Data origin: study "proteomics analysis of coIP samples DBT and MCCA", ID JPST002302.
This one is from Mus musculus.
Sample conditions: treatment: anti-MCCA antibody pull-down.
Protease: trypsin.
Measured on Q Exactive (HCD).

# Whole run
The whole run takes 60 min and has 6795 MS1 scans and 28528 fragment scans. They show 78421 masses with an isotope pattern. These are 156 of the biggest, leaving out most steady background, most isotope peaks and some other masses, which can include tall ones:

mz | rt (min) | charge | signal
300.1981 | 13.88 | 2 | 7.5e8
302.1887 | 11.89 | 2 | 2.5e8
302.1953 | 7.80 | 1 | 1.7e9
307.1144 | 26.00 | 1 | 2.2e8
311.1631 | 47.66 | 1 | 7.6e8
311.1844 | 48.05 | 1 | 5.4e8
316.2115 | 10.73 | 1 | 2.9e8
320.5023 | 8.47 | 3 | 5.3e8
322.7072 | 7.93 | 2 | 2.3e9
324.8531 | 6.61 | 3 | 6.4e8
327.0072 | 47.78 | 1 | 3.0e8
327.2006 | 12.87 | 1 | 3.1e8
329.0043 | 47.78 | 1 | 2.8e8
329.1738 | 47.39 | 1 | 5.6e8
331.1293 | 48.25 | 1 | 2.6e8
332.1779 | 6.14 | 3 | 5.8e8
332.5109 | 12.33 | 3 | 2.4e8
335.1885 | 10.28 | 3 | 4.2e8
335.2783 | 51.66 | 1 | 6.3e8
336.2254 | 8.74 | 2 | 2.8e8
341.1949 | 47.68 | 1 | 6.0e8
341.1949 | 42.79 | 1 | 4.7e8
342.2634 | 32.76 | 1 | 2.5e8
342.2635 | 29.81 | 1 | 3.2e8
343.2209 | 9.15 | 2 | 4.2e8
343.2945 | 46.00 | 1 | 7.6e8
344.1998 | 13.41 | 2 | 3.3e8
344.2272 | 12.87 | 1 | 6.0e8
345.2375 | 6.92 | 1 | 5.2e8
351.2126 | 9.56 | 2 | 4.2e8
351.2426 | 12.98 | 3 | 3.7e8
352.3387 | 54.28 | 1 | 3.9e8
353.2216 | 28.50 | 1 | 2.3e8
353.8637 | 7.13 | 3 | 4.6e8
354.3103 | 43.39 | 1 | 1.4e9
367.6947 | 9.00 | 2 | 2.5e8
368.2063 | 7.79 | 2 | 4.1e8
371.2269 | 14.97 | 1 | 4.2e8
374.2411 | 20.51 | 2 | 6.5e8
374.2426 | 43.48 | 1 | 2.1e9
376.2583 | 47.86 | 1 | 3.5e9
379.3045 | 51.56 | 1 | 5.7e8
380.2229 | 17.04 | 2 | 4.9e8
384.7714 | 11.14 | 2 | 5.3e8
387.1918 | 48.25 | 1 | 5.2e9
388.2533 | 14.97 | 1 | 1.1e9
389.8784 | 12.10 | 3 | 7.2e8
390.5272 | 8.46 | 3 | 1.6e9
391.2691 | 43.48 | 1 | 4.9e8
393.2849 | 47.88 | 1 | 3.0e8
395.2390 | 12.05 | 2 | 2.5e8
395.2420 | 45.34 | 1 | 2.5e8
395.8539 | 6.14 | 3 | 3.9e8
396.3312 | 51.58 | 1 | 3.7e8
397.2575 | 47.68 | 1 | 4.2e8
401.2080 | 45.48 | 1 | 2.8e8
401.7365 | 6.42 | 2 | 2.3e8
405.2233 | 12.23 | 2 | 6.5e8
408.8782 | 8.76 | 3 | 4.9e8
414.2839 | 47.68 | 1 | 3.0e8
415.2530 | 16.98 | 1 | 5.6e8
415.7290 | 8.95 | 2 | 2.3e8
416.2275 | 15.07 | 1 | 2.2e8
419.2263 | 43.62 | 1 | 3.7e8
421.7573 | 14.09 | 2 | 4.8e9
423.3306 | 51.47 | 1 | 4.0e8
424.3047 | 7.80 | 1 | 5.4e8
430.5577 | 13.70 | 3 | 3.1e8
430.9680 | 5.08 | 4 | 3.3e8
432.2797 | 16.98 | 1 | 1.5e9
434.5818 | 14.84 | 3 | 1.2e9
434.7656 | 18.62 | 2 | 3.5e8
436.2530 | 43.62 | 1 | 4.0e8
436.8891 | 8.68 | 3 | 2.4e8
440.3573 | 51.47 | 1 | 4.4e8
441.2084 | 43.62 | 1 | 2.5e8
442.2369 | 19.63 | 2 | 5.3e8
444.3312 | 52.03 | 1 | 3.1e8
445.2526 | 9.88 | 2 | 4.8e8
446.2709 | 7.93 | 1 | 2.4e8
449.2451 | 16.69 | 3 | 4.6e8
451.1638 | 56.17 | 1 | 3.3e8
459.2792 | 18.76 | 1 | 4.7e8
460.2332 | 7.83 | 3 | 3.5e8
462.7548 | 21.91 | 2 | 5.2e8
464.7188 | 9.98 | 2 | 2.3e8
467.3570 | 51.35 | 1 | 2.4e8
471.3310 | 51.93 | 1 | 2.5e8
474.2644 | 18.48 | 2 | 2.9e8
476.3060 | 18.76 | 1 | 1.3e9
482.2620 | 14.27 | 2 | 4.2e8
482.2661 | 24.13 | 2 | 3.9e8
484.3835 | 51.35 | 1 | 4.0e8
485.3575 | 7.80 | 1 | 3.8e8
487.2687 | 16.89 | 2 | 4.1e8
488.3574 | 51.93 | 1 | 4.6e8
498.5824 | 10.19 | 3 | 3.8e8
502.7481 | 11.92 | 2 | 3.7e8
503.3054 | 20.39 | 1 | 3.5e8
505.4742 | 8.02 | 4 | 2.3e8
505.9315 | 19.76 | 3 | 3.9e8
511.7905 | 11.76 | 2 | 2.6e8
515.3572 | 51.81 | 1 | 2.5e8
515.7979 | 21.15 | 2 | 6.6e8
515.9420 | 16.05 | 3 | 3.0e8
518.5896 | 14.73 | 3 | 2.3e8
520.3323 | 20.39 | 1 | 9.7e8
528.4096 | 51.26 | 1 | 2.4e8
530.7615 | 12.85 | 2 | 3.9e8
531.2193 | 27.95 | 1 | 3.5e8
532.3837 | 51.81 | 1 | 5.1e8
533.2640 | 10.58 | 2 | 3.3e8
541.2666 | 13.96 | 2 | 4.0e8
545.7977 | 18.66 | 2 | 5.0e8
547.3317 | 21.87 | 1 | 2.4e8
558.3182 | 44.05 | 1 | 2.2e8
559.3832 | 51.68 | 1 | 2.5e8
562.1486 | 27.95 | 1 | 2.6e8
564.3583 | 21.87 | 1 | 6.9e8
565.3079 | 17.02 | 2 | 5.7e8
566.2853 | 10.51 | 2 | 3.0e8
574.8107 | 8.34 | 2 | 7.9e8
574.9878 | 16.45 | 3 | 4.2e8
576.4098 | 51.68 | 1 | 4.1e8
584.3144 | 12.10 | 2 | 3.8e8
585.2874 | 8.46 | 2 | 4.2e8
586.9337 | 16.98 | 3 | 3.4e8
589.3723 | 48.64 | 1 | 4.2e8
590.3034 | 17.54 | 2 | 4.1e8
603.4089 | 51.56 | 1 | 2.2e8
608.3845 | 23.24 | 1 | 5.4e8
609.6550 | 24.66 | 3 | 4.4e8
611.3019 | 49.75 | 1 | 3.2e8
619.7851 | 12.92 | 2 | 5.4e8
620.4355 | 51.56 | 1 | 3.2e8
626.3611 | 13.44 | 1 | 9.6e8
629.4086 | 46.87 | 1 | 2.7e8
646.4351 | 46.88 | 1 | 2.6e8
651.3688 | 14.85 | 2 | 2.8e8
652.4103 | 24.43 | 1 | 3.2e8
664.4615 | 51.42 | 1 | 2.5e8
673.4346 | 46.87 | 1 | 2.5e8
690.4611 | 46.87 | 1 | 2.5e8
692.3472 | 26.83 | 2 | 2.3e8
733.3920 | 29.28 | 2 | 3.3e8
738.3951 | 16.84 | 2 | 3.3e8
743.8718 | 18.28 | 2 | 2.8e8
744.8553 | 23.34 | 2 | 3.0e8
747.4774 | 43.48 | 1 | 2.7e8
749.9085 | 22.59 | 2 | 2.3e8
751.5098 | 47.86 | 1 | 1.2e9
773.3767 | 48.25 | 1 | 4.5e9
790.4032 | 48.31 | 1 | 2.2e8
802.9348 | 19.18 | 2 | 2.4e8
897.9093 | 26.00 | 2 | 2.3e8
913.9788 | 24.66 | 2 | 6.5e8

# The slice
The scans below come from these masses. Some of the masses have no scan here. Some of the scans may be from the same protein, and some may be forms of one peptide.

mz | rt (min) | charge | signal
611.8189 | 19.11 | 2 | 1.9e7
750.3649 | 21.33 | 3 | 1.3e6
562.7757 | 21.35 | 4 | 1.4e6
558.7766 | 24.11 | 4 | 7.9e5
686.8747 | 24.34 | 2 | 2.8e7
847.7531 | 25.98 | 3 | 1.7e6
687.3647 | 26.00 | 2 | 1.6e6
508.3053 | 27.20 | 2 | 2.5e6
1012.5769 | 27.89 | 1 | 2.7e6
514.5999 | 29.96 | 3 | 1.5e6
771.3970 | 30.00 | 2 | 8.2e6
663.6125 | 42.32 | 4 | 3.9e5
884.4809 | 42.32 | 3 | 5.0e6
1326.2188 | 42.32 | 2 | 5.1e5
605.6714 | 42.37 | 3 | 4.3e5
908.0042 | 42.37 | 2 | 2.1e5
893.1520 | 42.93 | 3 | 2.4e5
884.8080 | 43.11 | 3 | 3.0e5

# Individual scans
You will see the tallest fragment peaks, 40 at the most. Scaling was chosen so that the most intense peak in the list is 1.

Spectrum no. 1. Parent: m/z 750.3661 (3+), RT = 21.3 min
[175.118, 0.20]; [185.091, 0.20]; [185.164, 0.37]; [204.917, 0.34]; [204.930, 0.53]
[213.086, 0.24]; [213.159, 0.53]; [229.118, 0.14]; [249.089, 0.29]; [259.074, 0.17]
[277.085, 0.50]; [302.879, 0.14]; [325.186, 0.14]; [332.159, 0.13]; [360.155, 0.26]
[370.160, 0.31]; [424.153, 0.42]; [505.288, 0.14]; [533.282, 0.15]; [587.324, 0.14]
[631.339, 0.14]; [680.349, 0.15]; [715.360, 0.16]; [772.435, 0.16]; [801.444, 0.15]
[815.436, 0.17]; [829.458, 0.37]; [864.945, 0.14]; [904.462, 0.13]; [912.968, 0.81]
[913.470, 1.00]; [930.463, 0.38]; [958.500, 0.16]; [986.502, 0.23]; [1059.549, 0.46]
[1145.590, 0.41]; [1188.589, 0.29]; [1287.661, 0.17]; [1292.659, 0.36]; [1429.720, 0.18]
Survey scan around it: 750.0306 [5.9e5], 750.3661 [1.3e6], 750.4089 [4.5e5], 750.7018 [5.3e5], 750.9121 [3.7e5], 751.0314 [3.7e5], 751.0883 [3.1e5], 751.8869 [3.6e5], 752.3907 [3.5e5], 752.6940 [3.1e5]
Fragment annotation:
y1 +R 175.118
y5 587.324
y7 +EV 815.436
y8 +D 930.463
y10 +SK 1145.590
y11 +F 1292.659
y12 +H 1429.720
y12++ 715.360
y16++ 912.968
y17++ +F 986.502
b2 +M[Oxidation]E 277.085
b3 +F 424.153
y16-NH3++ 904.462
b2-CH4SO 213.086
b2-H2O 259.074
b3-CH4SO 360.155
a2 249.089
int(PLN) 325.186
int(PLNAH) 533.282
int(PLNAHF) 680.349
y16++ 13C 913.470
First choice: M[Oxidation]EFPLNAHFSKDEVQNAVR isolated at M+1, confident

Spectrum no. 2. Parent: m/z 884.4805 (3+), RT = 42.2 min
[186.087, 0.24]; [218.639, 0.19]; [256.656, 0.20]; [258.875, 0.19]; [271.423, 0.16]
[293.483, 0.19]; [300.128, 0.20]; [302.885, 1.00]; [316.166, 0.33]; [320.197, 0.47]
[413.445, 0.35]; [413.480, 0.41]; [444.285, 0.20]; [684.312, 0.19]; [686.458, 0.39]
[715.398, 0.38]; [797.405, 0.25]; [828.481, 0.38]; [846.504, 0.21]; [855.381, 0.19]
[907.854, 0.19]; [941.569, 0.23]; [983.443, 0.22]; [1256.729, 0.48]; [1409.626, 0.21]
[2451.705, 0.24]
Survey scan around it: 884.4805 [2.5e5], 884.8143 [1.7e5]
Fragment annotation:
y4 444.285
y7 +AAE 715.398
y8 +L 828.481
y9 +I 941.569
y12 +PAF 1256.729
b2 +NA 186.087
b3 +N 300.128
b8 855.381
b9 +Q 983.443
int(PAF) 316.166
First choice: NANPSELEQIVLSPAFILAAESLPK, fairly confident

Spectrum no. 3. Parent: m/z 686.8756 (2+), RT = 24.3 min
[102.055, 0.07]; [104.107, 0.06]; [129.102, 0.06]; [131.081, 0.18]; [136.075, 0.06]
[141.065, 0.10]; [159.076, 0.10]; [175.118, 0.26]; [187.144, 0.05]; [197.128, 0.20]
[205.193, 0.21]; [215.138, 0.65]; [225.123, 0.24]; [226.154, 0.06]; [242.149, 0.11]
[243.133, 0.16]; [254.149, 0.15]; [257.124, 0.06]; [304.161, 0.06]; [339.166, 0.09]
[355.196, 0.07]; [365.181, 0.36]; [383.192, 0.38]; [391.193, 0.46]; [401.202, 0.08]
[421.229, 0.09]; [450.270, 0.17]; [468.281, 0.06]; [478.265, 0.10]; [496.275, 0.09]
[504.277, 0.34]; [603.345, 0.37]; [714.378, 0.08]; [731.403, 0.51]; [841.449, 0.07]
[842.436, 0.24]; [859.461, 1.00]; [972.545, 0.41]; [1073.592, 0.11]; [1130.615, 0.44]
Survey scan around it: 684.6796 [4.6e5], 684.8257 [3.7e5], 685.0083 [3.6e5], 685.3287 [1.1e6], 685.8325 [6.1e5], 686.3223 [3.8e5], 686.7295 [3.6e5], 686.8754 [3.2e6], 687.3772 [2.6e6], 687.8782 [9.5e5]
Fragment annotation:
y1 +R 175.118
y2 +E 304.161
y3 +S 391.193
y4 +I 504.277
y5 +V 603.345
y6 +Q 731.403
y7 +Q 859.461
y8 +I 972.545
y9 +T 1073.592
y10 +G 1130.615
b2 +EL 243.133
b4 +GT 401.202
y6-NH3 714.378
y7-H2O 841.449
y7-NH3 842.436
y7-H2O++ 421.229
y8-NH3++ 478.265
b2-H2O 225.123
b4-H2O 383.192
b5-H2O 496.275
a1 102.055
a2 215.138
int(GT-CO) 131.081
int(GT-H2O) 141.065
int(GT) 159.076
int(IQ) 242.149
int(QQ) 257.124
First choice: ELGTIQQVISER, confident

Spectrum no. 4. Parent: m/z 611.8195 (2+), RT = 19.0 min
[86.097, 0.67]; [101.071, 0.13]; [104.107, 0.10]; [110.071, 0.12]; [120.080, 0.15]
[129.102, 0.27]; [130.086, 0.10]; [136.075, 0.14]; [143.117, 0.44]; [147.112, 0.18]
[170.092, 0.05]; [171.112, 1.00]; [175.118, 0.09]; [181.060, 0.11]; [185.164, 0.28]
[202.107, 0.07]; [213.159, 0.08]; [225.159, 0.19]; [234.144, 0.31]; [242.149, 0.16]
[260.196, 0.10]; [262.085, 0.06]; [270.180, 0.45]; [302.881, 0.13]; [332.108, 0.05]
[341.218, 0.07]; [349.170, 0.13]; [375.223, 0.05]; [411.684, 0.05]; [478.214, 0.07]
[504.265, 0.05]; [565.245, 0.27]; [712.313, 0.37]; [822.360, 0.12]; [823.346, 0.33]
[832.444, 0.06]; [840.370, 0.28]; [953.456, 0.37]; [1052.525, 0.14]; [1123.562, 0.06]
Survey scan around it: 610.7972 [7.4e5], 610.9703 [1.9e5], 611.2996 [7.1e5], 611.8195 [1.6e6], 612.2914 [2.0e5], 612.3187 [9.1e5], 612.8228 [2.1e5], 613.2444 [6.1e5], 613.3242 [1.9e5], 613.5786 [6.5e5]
Fragment annotation:
y1 +K 147.112
y2 +S 234.144
y3 +D 349.170
y4 +E 478.214
y5 +S 565.245
y6 +F 712.313
y7 +Q 840.370
y8 +I 953.456
y9 +V 1052.525
y10 +A 1123.562
b2 +VA 171.112
b3 +V 270.180
y1-H2O 129.102
y1-NH3 130.086
y7-H2O 822.360
y7-NH3 823.346
y7-H2O++ 411.684
a2 143.117
int(VI-CO) 185.164
int(VI) 213.159
int(IQ) 242.149
int(SED) 332.108
int(VIQ) 341.218
immonium L/I 86.097
immonium Q 101.071
immonium F 120.080
First choice: VAVIQFSEDSK, confident

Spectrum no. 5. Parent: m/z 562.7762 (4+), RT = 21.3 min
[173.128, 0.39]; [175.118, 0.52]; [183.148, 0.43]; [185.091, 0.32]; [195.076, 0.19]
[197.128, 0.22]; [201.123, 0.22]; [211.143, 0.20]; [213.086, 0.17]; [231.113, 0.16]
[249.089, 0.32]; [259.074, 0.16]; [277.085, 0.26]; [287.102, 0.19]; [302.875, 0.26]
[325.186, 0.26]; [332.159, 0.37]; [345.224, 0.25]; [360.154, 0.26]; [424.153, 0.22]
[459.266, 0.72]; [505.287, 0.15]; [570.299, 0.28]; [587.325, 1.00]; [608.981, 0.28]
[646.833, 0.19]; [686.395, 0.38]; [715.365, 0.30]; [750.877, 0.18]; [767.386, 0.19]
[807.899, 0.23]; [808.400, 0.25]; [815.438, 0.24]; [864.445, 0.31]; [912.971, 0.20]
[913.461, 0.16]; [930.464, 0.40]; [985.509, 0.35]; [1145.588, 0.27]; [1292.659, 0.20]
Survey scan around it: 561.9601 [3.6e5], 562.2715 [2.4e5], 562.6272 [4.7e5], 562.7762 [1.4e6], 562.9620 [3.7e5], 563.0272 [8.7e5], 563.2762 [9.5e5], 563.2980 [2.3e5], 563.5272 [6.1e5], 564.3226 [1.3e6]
Fragment annotation:
y1 +R 175.118
y3 +AV 345.224
y4 +N 459.266
y5 +Q 587.325
y6 +V 686.395
y7 +E 815.438
y8 +D 930.464
y10 +SK 1145.588
y11 +F 1292.659
y11++ 646.833
y12++ +H 715.365
y13++ +A 750.877
y14++ +N 807.899
y15++ +L 864.445
y16++ +P 912.971
y16+++ 608.981
b2 +M[Oxidation]E 277.085
b3 +F 424.153
y5-NH3 570.299
b2-CH4SO 213.086
b2-H2O 259.074
b3-CH4SO 360.154
a2 249.089
int(PL-CO) 183.148
int(PL) 211.143
int(PLN) 325.186
y14++ 13C 808.400
First choice: M[Oxidation]EFPLNAHFSKDEVQNAVR, confident

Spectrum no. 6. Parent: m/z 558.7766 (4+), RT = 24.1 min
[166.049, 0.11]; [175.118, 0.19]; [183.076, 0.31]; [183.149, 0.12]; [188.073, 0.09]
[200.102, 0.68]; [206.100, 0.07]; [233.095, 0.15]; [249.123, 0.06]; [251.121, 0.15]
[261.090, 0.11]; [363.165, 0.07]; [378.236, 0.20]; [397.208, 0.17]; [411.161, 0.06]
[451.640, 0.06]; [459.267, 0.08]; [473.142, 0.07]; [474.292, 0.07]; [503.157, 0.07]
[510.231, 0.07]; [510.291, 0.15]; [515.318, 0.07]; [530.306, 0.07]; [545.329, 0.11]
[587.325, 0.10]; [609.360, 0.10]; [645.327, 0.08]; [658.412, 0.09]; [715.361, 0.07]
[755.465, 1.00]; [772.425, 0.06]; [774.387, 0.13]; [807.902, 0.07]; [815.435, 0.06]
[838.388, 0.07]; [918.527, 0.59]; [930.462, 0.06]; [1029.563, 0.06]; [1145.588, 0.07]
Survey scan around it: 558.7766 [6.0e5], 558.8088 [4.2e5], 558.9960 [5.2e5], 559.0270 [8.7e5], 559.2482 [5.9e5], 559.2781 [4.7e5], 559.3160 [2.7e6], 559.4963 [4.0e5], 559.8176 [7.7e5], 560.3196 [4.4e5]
Compared with scan 5, this peptide measures about 16.00 Da lighter. The peaks in common include scan 5's y1, y4, y5, y7, y8, y10, y12++ and y14++. Moved by the same mass: scan 5's b2 to 261.090.
Fragment annotation:
y1 +R 175.118
y4 +NAV 459.267
y5 +Q 587.325
y7 +EV 815.435
y8 +D 930.462
y10 +SK 1145.588
y12++ +HF 715.361
y14++ +NA 807.902
b2 +ME 261.090
a2 233.095
First choice: MEFPLNAHFSKDEVQNAVR, confident
Probably mixed in: AQYPIADLVK/2 at m/z 559.32, with b2 200.102, b3 363.165, y4 474.292, y5 545.329, y6 658.412, y7 755.465, y8 918.527

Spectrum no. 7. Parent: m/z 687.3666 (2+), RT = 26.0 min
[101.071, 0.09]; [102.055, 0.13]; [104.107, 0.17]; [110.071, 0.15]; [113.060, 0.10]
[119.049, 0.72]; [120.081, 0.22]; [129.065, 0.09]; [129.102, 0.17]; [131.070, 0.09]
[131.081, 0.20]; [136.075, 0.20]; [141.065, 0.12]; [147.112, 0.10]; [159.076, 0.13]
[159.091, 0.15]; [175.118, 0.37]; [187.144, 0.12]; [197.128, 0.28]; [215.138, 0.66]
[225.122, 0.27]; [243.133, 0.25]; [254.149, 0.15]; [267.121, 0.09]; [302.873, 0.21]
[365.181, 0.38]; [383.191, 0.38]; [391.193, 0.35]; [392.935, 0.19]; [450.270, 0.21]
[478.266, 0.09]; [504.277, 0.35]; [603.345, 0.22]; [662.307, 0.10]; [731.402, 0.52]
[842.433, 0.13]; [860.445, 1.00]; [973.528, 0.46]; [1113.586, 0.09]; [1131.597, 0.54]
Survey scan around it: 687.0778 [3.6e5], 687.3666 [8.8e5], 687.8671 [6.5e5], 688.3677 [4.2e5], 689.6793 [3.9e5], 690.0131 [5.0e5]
Compared with scan 3, the neutral mass is about 0.98 Da heavier. Recurring here: that scan's b2, y1, y3, y4, y5 and y6. Shifted by that mass: scan 3's y7 to 860.445, y8 to 973.528, y10 to 1131.597.
Fragment annotation:
y1 +R 175.118
y3 +SE 391.193
y4 +I 504.277
y5 +V 603.345
y6 +Q 731.402
y7 +Q[Deamidated] 860.445
y8 +I 973.528
y10 +GT 1131.597
b2 +EL 243.133
y7-H2O 842.433
y8-H2O++ 478.266
y10-H2O 1113.586
b2-H2O 225.122
b4-H2O 383.191
a1 102.055
a2 215.138
int(GT-CO) 131.081
int(GT-H2O) 141.065
int(GT) 159.076
immonium Q 101.071
First choice: ELGTIQ[Deamidated]QVISER, confident

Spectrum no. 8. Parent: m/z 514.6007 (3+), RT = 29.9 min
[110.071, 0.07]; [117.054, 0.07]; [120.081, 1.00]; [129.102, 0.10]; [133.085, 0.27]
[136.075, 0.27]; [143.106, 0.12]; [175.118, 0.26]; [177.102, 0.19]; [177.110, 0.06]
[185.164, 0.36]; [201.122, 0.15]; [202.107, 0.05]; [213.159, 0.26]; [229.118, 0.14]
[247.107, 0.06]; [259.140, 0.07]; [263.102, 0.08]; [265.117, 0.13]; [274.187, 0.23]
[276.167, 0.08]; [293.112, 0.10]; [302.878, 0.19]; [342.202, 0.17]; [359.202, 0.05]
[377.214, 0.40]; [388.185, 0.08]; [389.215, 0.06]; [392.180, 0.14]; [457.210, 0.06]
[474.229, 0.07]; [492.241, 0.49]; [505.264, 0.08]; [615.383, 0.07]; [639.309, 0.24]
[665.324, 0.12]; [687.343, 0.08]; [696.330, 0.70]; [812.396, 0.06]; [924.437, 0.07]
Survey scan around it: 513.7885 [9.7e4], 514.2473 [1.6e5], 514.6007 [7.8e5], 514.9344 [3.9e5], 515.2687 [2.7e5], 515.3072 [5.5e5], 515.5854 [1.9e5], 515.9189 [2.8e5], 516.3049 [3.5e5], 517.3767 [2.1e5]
Fragment annotation:
y1 +R 175.118
y2 +T 276.167
y3 +T 377.214
y4 +D 492.241
y5 +F 639.309
y6 +G 696.330
y8 +DI 924.437
y11++ +EYL 665.324
b2 +IV 213.159
b3 +E 342.202
b4 +Y 505.264
y2-NH3 259.140
y3-H2O 359.202
y4-H2O 474.229
a2 185.164
int(VE-CO) 201.122
int(VE) 229.118
int(FD) 263.102
int(EY-CO) 265.117
int(EY) 293.112
int(VEY) 392.180
immonium F 120.081
immonium Y 136.075
First choice: IVEYLDIGFDTTR, confident

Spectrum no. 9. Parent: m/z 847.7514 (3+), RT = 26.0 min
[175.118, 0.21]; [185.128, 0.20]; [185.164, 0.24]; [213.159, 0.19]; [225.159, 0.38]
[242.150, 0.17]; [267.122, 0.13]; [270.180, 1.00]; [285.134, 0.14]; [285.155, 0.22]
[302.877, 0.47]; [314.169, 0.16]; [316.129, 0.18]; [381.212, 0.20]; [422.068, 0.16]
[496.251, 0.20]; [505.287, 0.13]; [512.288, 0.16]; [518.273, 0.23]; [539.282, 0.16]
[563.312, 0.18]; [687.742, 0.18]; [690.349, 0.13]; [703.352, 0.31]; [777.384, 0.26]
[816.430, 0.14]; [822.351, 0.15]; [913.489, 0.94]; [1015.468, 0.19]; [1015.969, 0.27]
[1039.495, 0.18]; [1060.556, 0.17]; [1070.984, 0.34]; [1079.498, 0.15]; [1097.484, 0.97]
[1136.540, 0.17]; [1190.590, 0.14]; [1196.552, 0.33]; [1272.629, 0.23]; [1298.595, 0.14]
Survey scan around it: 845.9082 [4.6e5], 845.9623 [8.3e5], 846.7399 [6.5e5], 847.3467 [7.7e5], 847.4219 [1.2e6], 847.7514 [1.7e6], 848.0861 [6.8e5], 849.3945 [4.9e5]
Fragment annotation:
y3 +FSK 381.212
y4 +H 518.273
y6 +NA 703.352
y7 +L 816.430
y8 +P 913.489
y9 +F 1060.556
y17++ 1015.468
y18++ +Q 1079.498
b3 +VAV 270.180
y11-CH4SO 1272.629
y18-NH3++ 1070.984
y17++ 13C 1015.969
First choice: VAVIQFSEDSKM[Oxidation]EFPLNAHFSK isolated at M+1, fairly confident

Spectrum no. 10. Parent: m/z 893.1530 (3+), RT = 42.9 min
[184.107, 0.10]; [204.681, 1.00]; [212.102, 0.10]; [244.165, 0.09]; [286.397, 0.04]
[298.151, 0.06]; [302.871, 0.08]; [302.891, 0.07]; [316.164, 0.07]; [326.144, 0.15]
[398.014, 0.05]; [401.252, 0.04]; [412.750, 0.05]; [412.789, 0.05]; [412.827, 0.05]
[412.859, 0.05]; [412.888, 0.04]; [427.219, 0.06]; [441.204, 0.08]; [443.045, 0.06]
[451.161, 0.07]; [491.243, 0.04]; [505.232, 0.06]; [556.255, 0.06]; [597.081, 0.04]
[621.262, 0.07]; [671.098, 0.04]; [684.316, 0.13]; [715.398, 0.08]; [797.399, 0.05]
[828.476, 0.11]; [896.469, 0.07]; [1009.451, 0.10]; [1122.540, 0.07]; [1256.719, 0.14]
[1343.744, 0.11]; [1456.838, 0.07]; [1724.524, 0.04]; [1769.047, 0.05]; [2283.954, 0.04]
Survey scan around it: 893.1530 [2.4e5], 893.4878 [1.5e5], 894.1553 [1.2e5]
Fragment annotation:
y2 +PK 244.165
y7 715.398
y8 +L 828.476
y12 1256.719
y13 +S 1343.744
y14 +L 1456.838
b2 +[Delta:H(2)C(2)]-NA 212.102
b3 +N 326.144
b9 1009.451
b10 +I 1122.540
b6-H2O 621.262
a2 184.107
a3 298.151
int(PAF) 316.164
int(PSEL) 427.219
int(PSELE) 556.255
int(PSELEQ) 684.316
First choice: [Delta:H(2)C(2)]-NANPSELEQIVLSPAFILAAESLPK, tentative

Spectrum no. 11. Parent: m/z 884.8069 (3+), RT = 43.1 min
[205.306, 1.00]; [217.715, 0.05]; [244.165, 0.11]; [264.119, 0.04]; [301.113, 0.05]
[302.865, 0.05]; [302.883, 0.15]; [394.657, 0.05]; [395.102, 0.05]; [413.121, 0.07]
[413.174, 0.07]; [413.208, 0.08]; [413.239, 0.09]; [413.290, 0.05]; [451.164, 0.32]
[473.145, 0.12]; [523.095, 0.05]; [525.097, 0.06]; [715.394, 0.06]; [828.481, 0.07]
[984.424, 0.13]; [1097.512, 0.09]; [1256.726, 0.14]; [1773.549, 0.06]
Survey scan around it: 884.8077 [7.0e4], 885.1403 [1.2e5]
Relative to scan 2, the neutral mass is about 0.98 Da heavier. Recurring here: that scan's y7, y8 and y12. Shifted by that mass: that scan's b3 to 301.113, b9 to 984.424.
Fragment annotation:
y2 +PK 244.165
y7 715.394
y8 +L 828.481
y12 1256.726
b3 +NAN[Deamidated] 301.113
b9 984.424
b10 +I 1097.512
First choice: NAN[Deamidated]PSELEQIVLSPAFILAAESLPK, tentative; else N[Deamidated]ANPSELEQIVLSPAFILAAESLPK, doubtful

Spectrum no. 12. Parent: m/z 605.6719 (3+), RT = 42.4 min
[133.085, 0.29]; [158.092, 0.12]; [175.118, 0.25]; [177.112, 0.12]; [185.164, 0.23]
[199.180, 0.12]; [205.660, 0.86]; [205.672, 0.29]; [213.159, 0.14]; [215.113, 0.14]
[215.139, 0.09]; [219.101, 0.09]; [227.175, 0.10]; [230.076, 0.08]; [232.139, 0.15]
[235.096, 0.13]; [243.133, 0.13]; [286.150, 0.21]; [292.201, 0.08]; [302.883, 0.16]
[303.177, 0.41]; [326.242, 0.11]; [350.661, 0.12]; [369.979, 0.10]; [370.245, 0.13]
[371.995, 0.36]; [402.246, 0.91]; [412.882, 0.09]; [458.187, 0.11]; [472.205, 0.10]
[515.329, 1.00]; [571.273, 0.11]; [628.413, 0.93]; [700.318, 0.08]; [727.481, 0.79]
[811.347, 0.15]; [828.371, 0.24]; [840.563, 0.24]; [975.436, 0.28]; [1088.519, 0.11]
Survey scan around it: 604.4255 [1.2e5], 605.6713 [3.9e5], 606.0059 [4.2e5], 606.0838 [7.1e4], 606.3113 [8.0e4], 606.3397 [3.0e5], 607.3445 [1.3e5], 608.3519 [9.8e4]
Fragment annotation:
y1 +R 175.118
y2 +G 232.139
y3 +A 303.177
y4 +V 402.246
y5 +L 515.329
y6 +L 628.413
y7 +V 727.481
y8 +L 840.563
b2 +IE 243.133
b4 +DN 472.205
b5 +V 571.273
b6 +Q[Deamidated] 700.318
b7 +Q 828.371
b8 +F 975.436
b9 +L 1088.519
y1-NH3 158.092
y2-NH3 215.113
y3-NH3 286.150
b7-NH3 811.347
a2 215.139
int(LV-CO) 185.164
int(LL-CO) 199.180
int(LV) 213.159
int(LL) 227.175
int(DN) 230.076
int(LVL) 326.242
int(EDNV) 458.187
First choice: IEDNVQ[Deamidated]QFLVLLVAGR, fairly confident; else IEDNVQQ[Deamidated]FLVLLVAGR, doubtful

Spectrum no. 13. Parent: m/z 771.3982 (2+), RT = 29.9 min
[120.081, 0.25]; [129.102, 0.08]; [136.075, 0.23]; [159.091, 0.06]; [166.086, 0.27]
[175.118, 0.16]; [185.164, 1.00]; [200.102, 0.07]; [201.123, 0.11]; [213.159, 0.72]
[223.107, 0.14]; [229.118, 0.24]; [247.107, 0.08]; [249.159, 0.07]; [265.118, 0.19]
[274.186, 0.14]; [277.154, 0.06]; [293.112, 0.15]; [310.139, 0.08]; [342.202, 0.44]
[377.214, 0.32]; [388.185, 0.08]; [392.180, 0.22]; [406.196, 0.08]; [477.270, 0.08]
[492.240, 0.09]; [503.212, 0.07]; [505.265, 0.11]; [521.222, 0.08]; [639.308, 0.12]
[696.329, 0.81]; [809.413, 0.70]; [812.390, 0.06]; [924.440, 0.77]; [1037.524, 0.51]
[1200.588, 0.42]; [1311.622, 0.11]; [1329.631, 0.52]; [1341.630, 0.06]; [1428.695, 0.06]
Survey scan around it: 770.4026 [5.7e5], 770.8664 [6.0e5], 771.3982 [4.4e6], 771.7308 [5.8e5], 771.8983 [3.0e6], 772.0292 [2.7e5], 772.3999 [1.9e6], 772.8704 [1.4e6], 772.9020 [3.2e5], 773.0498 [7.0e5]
Same neutral mass as scan 8, at another charge and at about the same time. Recurring here: scan 8's b3, b4, y1, y3, y4, y5, y6 and y8.
Fragment annotation:
y1 +R 175.118
y3 +TT 377.214
y4 +D 492.240
y5 +F 639.308
y6 +G 696.329
y7 +I 809.413
y8 +D 924.440
y9 +L 1037.524
y10 +Y 1200.588
y11 +E 1329.631
y12 +V 1428.695
b2 +IV 213.159
b3 +E 342.202
b4 +Y 505.265
y11-H2O 1311.622
a2 185.164
a4 477.270
int(VE-CO) 201.123
int(VE) 229.118
int(YL-CO) 249.159
int(EY-CO) 265.118
int(YL) 277.154
int(EY) 293.112
int(EYL-H2O) 388.185
int(VEY) 392.180
int(EYL) 406.196
int(EYLD) 521.222
immonium F 120.081
immonium Y 136.075
First choice: IVEYLDIGFDTTR, confident

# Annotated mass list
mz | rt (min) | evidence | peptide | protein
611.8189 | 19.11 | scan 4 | VAVIQFSEDSK | Col6a3
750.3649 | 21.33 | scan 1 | M[Oxidation]EFPLNAHFSKDEVQNAVR isolated at M+1 | Col6a3
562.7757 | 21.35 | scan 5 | M[Oxidation]EFPLNAHFSKDEVQNAVR | Col6a3
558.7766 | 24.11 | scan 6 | MEFPLNAHFSKDEVQNAVR | Col6a3
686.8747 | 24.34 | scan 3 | ELGTIQQVISER | Col6a3
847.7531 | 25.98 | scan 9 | VAVIQFSEDSKM[Oxidation]EFPLNAHFSK isolated at M+1 | Col6a3
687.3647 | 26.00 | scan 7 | ELGTIQ[Deamidated]QVISER | Col6a3
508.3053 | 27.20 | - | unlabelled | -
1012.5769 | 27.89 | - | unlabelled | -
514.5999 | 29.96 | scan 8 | IVEYLDIGFDTTR | Col6a3
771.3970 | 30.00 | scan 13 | IVEYLDIGFDTTR | Col6a3
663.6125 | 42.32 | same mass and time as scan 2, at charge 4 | NANPSELEQIVLSPAFILAAESLPK | Col6a3
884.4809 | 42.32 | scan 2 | NANPSELEQIVLSPAFILAAESLPK | Col6a3
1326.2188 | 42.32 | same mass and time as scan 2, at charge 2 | NANPSELEQIVLSPAFILAAESLPK | Col6a3
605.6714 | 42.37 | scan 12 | IEDNVQ[Deamidated]QFLVLLVAGR (site uncertain) | Col6a3
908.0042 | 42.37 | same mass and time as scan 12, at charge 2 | IEDNVQ[Deamidated]QFLVLLVAGR (site uncertain) | Col6a3
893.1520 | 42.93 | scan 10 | [Delta:H(2)C(2)]-NANPSELEQIVLSPAFILAAESLPK (only a guess) | Col6a3, if the peptide is right
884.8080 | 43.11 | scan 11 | NAN[Deamidated]PSELEQIVLSPAFILAAESLPK (site uncertain) | Col6a3

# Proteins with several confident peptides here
- Scans 1, 2, 3, 4, 5, 6, 7, 8, 9, 11, 12 and 13: 7 peptides of Collagen alpha-3(VI) chain (Col6a3, E9PWQ3). These scans cover residues 935-950, 976-1000, 1190-1201 and 1255-1297 of its 3284 residues. Scan 10 may belong here too.